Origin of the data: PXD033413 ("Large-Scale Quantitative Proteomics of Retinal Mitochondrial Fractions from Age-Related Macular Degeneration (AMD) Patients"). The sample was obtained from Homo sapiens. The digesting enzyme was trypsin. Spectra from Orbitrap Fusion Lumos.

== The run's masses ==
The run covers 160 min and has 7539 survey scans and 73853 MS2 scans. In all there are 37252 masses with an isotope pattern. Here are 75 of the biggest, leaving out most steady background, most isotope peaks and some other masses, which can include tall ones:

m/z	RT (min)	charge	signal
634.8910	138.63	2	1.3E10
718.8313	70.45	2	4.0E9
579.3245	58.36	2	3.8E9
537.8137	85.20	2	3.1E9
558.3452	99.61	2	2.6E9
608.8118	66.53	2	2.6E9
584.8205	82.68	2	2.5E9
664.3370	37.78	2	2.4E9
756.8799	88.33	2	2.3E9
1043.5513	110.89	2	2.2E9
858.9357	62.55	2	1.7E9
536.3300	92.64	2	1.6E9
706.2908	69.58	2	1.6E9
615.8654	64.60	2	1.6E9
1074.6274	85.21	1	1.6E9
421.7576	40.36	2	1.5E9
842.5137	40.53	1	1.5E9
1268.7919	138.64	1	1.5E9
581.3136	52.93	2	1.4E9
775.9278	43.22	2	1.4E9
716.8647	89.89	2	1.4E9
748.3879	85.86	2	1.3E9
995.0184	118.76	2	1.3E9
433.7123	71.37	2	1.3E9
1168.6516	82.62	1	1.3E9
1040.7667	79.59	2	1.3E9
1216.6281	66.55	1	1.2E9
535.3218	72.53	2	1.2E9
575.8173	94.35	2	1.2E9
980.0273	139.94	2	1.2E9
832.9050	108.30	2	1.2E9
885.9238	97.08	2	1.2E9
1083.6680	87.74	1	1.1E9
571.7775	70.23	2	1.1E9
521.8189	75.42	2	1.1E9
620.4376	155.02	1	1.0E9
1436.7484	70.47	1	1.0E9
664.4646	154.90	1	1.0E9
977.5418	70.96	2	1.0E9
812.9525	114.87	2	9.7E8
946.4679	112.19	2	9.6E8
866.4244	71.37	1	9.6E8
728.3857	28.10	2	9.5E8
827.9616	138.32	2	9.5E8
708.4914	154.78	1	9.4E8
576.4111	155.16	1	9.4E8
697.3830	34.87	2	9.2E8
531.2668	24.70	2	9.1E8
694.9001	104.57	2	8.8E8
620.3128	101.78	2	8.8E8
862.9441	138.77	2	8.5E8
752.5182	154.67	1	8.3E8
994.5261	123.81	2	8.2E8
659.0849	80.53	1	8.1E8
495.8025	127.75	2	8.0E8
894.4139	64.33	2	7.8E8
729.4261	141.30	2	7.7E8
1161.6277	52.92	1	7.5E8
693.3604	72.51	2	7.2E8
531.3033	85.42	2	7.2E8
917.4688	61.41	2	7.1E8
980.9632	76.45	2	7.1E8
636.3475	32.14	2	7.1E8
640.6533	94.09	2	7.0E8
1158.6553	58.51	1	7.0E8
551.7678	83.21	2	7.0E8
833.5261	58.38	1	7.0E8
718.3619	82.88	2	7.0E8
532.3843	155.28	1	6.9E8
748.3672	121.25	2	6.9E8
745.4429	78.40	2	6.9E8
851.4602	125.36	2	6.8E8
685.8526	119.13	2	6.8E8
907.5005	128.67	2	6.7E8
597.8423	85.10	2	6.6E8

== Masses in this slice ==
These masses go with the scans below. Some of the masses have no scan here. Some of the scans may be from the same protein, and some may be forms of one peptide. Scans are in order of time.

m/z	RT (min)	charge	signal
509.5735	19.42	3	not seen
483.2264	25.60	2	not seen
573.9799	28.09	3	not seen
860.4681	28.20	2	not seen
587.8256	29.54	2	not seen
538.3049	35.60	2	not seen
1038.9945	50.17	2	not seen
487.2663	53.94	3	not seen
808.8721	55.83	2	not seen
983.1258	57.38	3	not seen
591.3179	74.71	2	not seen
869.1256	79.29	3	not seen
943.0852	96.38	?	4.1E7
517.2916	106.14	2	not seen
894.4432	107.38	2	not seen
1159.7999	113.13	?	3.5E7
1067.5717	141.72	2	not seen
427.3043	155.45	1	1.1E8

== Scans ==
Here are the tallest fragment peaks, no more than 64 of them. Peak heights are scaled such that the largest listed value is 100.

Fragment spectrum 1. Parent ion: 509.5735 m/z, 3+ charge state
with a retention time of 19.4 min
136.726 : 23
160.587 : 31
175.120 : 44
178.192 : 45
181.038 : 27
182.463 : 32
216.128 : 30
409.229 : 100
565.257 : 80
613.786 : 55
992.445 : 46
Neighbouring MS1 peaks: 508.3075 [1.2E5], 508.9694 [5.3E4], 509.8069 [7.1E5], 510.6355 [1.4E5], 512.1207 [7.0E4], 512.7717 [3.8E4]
Assigned peaks:
y1 175.120
y3 409.229
y10^2 565.257
y11^2 613.786
y9 992.445
Match: AQTPHEDGGPQPHR (prob. 0.90)
From: E3 ubiquitin-protein ligase TRIM56 (TRIM56, Q9BRZ2)

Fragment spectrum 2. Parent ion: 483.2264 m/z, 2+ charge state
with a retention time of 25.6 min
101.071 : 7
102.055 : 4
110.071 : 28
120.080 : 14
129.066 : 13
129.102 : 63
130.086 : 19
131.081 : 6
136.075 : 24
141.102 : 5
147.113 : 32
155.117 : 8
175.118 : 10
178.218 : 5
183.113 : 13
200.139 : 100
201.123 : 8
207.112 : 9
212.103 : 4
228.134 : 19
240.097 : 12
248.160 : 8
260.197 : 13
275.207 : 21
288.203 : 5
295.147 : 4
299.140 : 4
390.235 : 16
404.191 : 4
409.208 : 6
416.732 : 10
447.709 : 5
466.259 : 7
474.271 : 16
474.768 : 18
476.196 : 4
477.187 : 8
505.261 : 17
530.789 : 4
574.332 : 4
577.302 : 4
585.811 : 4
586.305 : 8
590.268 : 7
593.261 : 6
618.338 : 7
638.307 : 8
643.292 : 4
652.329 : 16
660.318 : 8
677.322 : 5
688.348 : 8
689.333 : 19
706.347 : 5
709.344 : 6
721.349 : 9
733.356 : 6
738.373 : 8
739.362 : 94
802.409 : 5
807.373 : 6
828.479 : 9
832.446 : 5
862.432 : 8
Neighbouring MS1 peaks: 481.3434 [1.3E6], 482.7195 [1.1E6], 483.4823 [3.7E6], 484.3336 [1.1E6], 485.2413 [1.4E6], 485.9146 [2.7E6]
Assigned peaks:
imm. H 110.071
imm. F 120.080
y1-H2O 129.102
y1-NH3 130.086
a2 131.081
y1 147.113
y6^2 404.191
y3 409.208
y7^2 447.709
y5-NH3 643.292
y5 660.318
y6 807.373
Match: ASFNHFDK (prob. 0.85)
From: Alpha-actinin-4 (ACTN4, O43707)

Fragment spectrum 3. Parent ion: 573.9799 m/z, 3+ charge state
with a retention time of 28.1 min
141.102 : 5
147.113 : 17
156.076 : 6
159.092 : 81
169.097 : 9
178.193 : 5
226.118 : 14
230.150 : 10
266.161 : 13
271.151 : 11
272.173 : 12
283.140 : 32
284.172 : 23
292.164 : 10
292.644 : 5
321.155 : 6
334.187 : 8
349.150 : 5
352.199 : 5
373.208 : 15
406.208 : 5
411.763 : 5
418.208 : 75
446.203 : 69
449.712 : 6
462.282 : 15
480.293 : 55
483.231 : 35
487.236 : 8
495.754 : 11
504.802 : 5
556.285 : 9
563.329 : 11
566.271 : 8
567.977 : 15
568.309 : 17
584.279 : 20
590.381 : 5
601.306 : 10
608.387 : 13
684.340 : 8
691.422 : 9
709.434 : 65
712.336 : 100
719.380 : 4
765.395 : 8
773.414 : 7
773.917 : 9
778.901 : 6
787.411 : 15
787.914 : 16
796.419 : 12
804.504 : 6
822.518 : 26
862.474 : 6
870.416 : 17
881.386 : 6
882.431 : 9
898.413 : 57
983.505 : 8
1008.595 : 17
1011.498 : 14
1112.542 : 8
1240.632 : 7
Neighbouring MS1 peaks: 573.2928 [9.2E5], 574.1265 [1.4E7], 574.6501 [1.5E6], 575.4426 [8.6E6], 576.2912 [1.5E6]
Assigned peaks:
y1 147.113
imm. W 159.092
TK internal 230.150
y2-H2O 266.161
b2 271.151
y2 284.172
b5^2 292.644
PVH internal 334.187
y7^2 411.763
b7^2 449.712
y4-H2O 462.282
y4 480.293
b4 483.231
y8^2 504.802
a5 556.285
b5-H2O 566.271
precursor-H2O^3 567.977
precursor-NH3^3 568.309
b5 584.279
y5 608.387
a6 684.340
y6-H2O 691.422
y6 709.434
b6 712.336
y13-H2O^2 773.414
y13-H2O^2 isotope 773.917
b13-NH3^2 778.901
b13^2 787.411
b13^2 isotope 787.914
y7-H2O 804.504
y7 822.518
a7 870.416
b7-NH3 881.386
b7 898.413
a8 983.505
y8 1008.595
b8 1011.498
b9 1112.542
b10 1240.632
Match: RNPDTQWITKPVHK (prob. 0.99)
From: Large ribosomal subunit protein eL15 (RPL15, P61313)

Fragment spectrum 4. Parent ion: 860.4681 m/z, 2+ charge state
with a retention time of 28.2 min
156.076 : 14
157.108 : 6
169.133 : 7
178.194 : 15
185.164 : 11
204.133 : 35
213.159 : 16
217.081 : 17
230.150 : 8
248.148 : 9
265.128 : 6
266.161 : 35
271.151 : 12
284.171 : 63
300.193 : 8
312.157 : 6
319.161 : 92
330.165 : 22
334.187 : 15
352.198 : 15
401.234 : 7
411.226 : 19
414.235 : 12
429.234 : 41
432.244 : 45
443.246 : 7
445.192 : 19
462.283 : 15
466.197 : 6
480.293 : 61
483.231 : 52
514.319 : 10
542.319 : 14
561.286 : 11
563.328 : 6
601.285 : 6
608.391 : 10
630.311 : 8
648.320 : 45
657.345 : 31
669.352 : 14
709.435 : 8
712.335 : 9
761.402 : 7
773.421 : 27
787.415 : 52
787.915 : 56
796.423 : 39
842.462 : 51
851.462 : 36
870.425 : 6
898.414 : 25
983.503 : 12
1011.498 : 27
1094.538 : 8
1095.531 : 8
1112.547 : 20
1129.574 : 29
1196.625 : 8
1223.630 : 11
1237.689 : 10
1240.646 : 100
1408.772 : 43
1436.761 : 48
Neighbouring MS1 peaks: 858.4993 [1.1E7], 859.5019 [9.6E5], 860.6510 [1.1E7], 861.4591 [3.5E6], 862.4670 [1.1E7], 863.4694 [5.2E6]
The same neutral mass as scan 3, in a different charge state and at about the same time. The peaks in common include scan 3's b8, b9, b10, b13^2, y2, y4, y5 and y6.
Assigned peaks:
DT internal 217.081
TK internal 230.150
y2-H2O 266.161
b2 271.151
y2 284.171
PVH internal 334.187
y4-H2O 462.283
y4 480.293
b4 483.231
y5 608.391
b11^2 669.352
y6 709.435
b6 712.335
y13-H2O^2 773.421
b13^2 787.415
b13^2 isotope 787.915
precursor-H2O^2 851.462
a7 870.425
b7 898.414
a8 983.503
b8 1011.498
b9-H2O 1094.538
b9-NH3 1095.531
b9 1112.547
b10 1240.646
a12 1408.772
b12 1436.761
Match: RNPDTQWITKPVHK (prob. 0.99)
From: Large ribosomal subunit protein eL15 (RPL15, P61313)

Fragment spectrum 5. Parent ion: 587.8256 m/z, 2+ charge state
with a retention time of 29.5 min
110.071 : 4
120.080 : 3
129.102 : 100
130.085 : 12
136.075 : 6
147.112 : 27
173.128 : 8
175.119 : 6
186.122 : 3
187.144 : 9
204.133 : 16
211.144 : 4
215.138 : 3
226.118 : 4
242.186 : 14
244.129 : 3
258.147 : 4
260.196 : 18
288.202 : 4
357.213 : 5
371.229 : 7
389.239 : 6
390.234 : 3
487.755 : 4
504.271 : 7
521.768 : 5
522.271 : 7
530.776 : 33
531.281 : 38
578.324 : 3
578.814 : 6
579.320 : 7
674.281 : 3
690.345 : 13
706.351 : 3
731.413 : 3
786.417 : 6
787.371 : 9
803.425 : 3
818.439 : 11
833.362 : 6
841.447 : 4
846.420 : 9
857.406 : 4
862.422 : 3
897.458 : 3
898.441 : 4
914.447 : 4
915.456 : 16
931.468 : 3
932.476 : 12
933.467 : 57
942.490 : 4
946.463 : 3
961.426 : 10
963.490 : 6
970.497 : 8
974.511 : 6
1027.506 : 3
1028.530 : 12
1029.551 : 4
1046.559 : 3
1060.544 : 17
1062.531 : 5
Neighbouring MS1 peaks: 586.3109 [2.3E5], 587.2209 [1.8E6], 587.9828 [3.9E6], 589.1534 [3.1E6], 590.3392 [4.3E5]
Assigned peaks:
y1-H2O 129.102
y1-NH3 130.085
y1 147.112
b2 242.186
KD internal 244.129
y2 260.196
b3 357.213
y3-H2O 371.229
y3 389.239
y4 504.271
y8^2 531.281
y5 690.345
b6 786.417
y6 818.439
b7 915.456
y7 933.467
b8 1028.530
Match: LKDKWDELK (prob. 0.99)
From: Podocalyxin (PODXL, O00592)

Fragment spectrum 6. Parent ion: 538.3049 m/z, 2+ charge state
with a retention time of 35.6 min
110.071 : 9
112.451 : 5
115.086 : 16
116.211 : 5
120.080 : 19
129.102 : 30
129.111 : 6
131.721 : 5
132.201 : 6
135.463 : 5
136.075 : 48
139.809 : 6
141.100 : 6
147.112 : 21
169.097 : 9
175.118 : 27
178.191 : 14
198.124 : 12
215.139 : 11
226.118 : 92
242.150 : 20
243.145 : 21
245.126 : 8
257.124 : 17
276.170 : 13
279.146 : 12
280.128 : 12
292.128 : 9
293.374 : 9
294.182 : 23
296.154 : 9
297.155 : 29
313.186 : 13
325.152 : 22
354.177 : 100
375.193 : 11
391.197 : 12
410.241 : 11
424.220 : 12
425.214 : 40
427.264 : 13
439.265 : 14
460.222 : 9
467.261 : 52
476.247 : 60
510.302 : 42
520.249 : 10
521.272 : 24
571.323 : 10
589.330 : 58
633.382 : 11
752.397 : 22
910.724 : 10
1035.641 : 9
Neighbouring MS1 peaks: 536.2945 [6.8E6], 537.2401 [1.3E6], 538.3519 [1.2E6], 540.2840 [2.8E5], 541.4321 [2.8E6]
Assigned peaks: -
Match: no peptide assigned

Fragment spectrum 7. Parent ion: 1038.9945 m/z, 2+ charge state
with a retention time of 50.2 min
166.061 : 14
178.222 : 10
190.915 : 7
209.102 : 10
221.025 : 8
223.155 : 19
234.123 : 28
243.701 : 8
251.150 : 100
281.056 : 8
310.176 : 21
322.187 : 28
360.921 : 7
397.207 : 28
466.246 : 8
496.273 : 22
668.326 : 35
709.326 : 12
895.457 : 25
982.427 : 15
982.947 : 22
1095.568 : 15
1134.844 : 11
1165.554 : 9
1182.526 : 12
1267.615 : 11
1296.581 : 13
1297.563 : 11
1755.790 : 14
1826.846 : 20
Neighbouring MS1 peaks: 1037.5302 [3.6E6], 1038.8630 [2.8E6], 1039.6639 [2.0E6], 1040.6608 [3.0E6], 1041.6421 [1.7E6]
Assigned peaks:
HA internal 209.102
a2 223.155
b2 251.150
y2 310.176
b3 322.187
y3 397.207
b5 466.246
y4 496.273
y6 668.326
b8 709.326
y8 895.457
b11 982.427
y10 1095.568
b13 1182.526
y12 1267.615
b14 1296.581
y18 1755.790
y19 1826.846
Match: LHAGSGADTGDTVNIGDVSYK (prob. 0.99)
From: von Willebrand factor A domain-containing protein 8 (VWA8, A3KMH1)

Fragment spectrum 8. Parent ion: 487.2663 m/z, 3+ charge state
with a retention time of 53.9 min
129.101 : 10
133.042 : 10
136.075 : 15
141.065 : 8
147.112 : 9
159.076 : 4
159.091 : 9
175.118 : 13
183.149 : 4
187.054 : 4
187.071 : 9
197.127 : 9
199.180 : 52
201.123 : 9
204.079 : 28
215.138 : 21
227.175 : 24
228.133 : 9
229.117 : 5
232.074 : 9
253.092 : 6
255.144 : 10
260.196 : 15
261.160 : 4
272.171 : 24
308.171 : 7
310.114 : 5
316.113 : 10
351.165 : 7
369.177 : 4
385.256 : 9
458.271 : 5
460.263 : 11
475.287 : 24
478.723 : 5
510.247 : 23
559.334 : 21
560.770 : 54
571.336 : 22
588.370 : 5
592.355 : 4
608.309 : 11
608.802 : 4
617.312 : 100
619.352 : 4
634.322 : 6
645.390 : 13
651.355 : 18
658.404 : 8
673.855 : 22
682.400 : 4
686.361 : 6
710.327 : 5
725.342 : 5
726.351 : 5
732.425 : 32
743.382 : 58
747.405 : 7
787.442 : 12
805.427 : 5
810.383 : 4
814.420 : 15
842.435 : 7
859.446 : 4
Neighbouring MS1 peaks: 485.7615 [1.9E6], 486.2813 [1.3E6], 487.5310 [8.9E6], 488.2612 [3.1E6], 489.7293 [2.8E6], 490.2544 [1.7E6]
Assigned peaks:
imm. C(cam) 133.042
y1 175.118
a2 199.180
b2 227.175
y2-NH3 255.144
y2 272.171
y8^2 510.247
y9^2 560.770
y10-H2O^2 608.309
y10-NH3^2 608.802
y10^2 617.312
y11^2 673.855
y6-NH3 682.400
y7-NH3 842.435
Match: LLLTC[Carbamidomethyl]C[Carbamidomethyl]SALRPR (prob. 0.99)
From: Transmembrane protein 176A (TMEM176A, Q96HP8)
Probably co-isolated: C[Carbamidomethyl]AGDWLPR, 2+, precursor 487.73. Ions: b2 232.074, y3 385.256, y4 571.336, y5 686.361, y6 743.382, y7 814.420

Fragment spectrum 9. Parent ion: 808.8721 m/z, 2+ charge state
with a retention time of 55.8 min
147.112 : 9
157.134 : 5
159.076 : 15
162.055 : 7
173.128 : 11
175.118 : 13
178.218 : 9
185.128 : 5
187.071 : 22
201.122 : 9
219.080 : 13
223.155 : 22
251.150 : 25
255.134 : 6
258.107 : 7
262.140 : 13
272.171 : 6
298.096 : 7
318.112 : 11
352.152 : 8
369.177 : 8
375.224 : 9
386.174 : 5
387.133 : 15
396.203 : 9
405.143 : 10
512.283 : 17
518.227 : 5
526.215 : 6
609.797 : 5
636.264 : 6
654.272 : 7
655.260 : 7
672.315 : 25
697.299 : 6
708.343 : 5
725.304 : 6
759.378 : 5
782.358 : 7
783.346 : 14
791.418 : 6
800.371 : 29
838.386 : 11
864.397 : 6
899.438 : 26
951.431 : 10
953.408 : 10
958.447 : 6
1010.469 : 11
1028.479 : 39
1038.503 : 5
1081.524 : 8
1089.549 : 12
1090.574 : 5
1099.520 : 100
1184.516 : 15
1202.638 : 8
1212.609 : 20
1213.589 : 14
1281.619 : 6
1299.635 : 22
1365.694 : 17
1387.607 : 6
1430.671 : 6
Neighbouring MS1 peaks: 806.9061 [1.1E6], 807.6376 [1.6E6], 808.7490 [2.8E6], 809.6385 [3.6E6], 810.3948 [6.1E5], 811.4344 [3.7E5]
Assigned peaks:
y1 147.112
LA-CO internal 157.134
a2 159.076
SL-CO internal 173.128
LA internal 185.128
b2 187.071
SL internal 201.122
MS internal 219.080
HL-CO internal 223.155
HL internal 251.150
y2 262.140
C[Carbamidomethyl]H internal 298.096
b3 318.112
y3 375.224
b4-H2O 387.133
b4 405.143
y4 512.283
b5 518.227
y5 672.315
y6-H2O 782.358
y6-NH3 783.346
y6 800.371
y7 899.438
y8-H2O 1010.469
y8 1028.479
y9 1099.520
y10 1212.609
y11-H2O 1281.619
y11 1299.635
y12 1430.671
Match: GEMSLAEVQC[Carbamidomethyl]HLDK (prob. 0.99)
From: Inositol 1,4,5-trisphosphate-gated calcium channel ITPR1 (ITPR1, Q14643)

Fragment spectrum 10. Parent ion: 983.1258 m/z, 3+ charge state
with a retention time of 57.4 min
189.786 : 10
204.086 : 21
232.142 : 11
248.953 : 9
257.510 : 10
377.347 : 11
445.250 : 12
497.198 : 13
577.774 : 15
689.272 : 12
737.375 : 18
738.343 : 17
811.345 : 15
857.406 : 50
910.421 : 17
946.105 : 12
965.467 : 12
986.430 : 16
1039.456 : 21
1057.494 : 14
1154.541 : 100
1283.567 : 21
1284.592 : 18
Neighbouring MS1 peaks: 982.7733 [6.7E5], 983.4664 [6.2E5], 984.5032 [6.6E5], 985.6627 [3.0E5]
Assigned peaks:
y2 232.142
y5 445.250
b5-NH3 497.198
y12^2 577.774
b7-NH3 738.343
y9 857.406
y22-H2O^2 1039.456
y11 1057.494
y12 1154.541
y13 1283.567
Match: QEQAGQLPTGGGPSQEVEPAEGPEEAAAGR (prob. 0.60)
From: Piezo-type mechanosensitive ion channel component 1 (PIEZO1, Q92508), if the peptide is right

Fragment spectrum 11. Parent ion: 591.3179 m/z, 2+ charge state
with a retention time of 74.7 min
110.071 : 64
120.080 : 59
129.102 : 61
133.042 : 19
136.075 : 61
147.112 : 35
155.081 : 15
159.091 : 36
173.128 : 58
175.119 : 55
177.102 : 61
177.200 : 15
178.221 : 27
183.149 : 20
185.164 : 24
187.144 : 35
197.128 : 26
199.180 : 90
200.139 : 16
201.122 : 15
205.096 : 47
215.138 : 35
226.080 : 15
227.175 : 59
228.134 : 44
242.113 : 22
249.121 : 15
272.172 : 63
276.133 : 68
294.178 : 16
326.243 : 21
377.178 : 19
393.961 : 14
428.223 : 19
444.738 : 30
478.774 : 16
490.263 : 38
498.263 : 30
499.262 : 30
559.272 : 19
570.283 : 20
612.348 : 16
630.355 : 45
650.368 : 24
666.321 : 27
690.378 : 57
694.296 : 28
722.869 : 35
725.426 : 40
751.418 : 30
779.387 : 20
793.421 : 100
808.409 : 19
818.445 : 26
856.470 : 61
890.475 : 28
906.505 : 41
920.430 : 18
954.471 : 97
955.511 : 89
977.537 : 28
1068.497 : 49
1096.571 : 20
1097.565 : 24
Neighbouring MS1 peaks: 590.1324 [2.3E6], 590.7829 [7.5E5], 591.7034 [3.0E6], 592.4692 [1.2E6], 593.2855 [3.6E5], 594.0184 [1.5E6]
Assigned peaks:
imm. F 120.080
y1-H2O 129.102
imm. Y 136.075
y1 147.112
a2 177.102
b2 205.096
b3 276.133
y6 630.355
b6 666.321
y7 793.421
y8 906.505
y9 977.537
Match: GFALYNAANLK (prob. 0.99)
From: Piezo-type mechanosensitive ion channel component 1 (PIEZO1, Q92508)
Probably co-isolated: KSPQELLC[Carbamidomethyl]GASLISDR, 3+, precursor 591.98. Ions: y1 175.119, y3 377.178, y4 490.263, b5 570.283, y6 690.378

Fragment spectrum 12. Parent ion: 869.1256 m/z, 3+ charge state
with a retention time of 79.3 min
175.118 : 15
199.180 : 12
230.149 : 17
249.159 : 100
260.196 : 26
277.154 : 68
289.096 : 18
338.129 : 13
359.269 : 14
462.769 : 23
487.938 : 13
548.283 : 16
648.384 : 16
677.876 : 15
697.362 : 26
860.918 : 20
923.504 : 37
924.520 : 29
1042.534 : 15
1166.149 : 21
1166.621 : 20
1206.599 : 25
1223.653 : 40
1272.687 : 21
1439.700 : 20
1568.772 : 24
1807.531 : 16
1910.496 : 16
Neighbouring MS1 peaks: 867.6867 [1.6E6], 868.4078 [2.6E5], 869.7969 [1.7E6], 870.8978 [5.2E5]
Assigned peaks:
TK internal 230.149
a2 249.159
y2 260.196
b2 277.154
C[Carbamidomethyl]Q internal 289.096
y3 359.269
b8^2 462.769
PAHIE internal 548.283
y7 923.504
b8 924.520
b19^2 1042.534
y10 1166.621
y11-NH3 1206.599
y11 1223.653
y13 1439.700
y14 1568.772
Match: YLLTKPAHIESEGSGVC[Carbamidomethyl]QLYVLK (prob. 0.90)
From: von Willebrand factor A domain-containing protein 8 (VWA8, A3KMH1)

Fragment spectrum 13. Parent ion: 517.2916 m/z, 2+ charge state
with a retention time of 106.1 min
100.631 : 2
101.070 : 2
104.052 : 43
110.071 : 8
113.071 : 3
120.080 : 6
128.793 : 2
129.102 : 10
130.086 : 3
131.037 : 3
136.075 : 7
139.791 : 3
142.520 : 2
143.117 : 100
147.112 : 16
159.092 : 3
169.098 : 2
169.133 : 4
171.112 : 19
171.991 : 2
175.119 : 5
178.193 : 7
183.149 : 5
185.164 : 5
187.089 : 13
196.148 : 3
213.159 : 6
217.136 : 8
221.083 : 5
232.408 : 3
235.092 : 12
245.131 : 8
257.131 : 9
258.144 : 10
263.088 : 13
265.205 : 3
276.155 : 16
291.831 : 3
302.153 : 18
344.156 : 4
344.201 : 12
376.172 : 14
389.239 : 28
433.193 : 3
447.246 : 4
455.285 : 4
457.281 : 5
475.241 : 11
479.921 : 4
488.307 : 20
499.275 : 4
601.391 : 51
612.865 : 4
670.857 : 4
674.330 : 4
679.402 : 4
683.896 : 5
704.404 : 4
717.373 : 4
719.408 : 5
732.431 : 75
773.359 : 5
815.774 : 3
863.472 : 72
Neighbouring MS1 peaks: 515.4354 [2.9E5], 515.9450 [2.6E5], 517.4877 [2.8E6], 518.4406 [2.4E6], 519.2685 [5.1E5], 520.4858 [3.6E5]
Assigned peaks:
imm. M 104.052
y1-H2O 129.102
y1-NH3 130.086
a2 143.117
y1 147.112
b2 171.112
LV-CO internal 185.164
LV internal 213.159
LM-CO internal 217.136
MM-CO internal 235.092
LM internal 245.131
y2-H2O 258.144
MM internal 263.088
y2 276.155
b3 302.153
MLV internal 344.201
LMM internal 376.172
y3 389.239
b4 433.193
LVLE internal 455.285
MLVL internal 457.281
MMLV internal 475.241
y4 488.307
y5 601.391
y6 732.431
y7 863.472
Match: GLMMLVLEK (prob. 0.99)
From: RAD50-interacting protein 1 (RINT1, Q6NUQ1)

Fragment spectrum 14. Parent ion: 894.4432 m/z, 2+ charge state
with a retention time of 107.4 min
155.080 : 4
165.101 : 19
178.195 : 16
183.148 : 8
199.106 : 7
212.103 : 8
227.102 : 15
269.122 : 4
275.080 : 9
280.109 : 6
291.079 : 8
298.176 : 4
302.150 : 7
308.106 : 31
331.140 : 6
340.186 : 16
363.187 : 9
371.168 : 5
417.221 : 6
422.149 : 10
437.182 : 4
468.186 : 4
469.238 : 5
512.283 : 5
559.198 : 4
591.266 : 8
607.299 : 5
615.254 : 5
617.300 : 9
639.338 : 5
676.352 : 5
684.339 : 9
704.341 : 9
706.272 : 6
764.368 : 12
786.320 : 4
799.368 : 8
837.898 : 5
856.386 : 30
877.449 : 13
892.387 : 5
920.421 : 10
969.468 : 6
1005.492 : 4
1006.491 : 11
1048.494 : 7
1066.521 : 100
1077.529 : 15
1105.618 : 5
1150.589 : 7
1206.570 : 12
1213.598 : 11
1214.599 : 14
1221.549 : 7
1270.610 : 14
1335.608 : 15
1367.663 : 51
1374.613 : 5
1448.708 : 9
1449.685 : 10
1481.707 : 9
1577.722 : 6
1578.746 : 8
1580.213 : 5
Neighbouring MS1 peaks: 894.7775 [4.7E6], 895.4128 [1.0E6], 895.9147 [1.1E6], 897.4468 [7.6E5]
Assigned peaks:
a2 183.148
b3 340.186
y4 417.221
y6 617.300
y7 764.368
y15^2 837.898
y8 877.449
y9 1006.491
y10 1077.529
y11 1206.570
y12 1335.608
y13 1448.708
y14 1577.722
Match: IPELEEAELFAEGQGR (prob. 0.99)
From: Piezo-type mechanosensitive ion channel component 1 (PIEZO1, Q92508)
Probably co-isolated: FC[Carbamidomethyl]NPGFPIGC[Carbamidomethyl]YITDK, 2+, precursor 894.91. Ions: b2 308.106, y3 363.187, b3 422.149, y6 799.368, y7 856.386, y8 969.468, y9 1066.521, y11 1270.610, y12 1367.663, y13 1481.707

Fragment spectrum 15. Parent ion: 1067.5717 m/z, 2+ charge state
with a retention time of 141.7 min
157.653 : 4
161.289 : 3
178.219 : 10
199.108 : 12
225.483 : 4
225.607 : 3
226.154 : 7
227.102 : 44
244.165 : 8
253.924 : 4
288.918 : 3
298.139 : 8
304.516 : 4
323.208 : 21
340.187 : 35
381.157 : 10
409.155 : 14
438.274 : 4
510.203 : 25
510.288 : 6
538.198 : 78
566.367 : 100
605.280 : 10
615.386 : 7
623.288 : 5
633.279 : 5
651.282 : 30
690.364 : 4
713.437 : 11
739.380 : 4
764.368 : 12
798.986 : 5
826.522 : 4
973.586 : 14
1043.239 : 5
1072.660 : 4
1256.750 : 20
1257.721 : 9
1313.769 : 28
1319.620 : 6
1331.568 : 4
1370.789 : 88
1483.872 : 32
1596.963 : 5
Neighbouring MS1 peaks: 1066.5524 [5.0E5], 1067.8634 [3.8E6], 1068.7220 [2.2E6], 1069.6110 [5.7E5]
Assigned peaks:
PE-CO internal 199.108
y2-H2O 226.154
PE internal 227.102
y2 244.165
APE internal 298.139
PPK internal 323.208
PEL internal 340.187
a4 381.157
b4 409.155
a5 510.203
b5 538.198
y5 566.367
a6 623.288
b6-H2O 633.279
b6 651.282
y6 713.437
b7 764.368
y15^2 798.986
y7 826.522
y8 973.586
y9 1072.660
y11 1256.750
y12 1313.769
y13 1370.789
y14 1483.872
y15 1596.963
Match: C[Pyro-carbamidomethyl]PAPELLGGPSVFLFPPKPK (prob. 0.70)
From: Immunoglobulin gamma-1 heavy chain (P0DOX5) (or a close relative), if the peptide is right

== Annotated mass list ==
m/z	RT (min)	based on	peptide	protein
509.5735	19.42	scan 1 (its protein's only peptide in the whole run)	AQTPHEDGGPQPHR	TRIM56 (rests on one peptide)
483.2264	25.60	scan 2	ASFNHFDK	ACTN4
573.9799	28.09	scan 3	RNPDTQWITKPVHK	RPL15
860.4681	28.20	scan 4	RNPDTQWITKPVHK	RPL15
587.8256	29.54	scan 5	LKDKWDELK	PODXL
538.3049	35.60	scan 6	not assigned	-
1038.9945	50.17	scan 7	LHAGSGADTGDTVNIGDVSYK	VWA8
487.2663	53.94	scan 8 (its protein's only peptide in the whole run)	LLLTC[Carbamidomethyl]C[Carbamidomethyl]SALRPR	TMEM176A (rests on one peptide)
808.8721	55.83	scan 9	GEMSLAEVQC[Carbamidomethyl]HLDK	ITPR1
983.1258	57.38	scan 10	QEQAGQLPTGGGPSQEVEPAEGPEEAAAGR (uncertain)	PIEZO1, if the peptide is right
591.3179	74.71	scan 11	GFALYNAANLK	PIEZO1
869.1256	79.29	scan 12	YLLTKPAHIESEGSGVC[Carbamidomethyl]QLYVLK	VWA8
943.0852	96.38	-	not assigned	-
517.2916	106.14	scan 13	GLMMLVLEK	RINT1
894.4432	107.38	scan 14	IPELEEAELFAEGQGR	PIEZO1
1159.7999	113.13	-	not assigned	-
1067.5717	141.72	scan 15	C[Pyro-carbamidomethyl]PAPELLGGPSVFLFPPKPK (uncertain)	Immunoglobulin gamma-1 heavy chain (P0DOX5) (or a close relative), if the peptide is right
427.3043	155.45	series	probably an ethoxylated polymer, one of a series with steps of C2H4O	-

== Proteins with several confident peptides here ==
- Scans 7 and 12: 2 peptides of von Willebrand factor A domain-containing protein 8 (VWA8, A3KMH1). These scans cover residues 46-66 and 1291-1313 of its 1905 residues.
- Scans 11 and 14: 2 peptides of Piezo-type mechanosensitive ion channel component 1 (PIEZO1, Q92508). These scans cover residues 1324-1334 and 1656-1671 of its 2521 residues. Scan 10 may belong here too.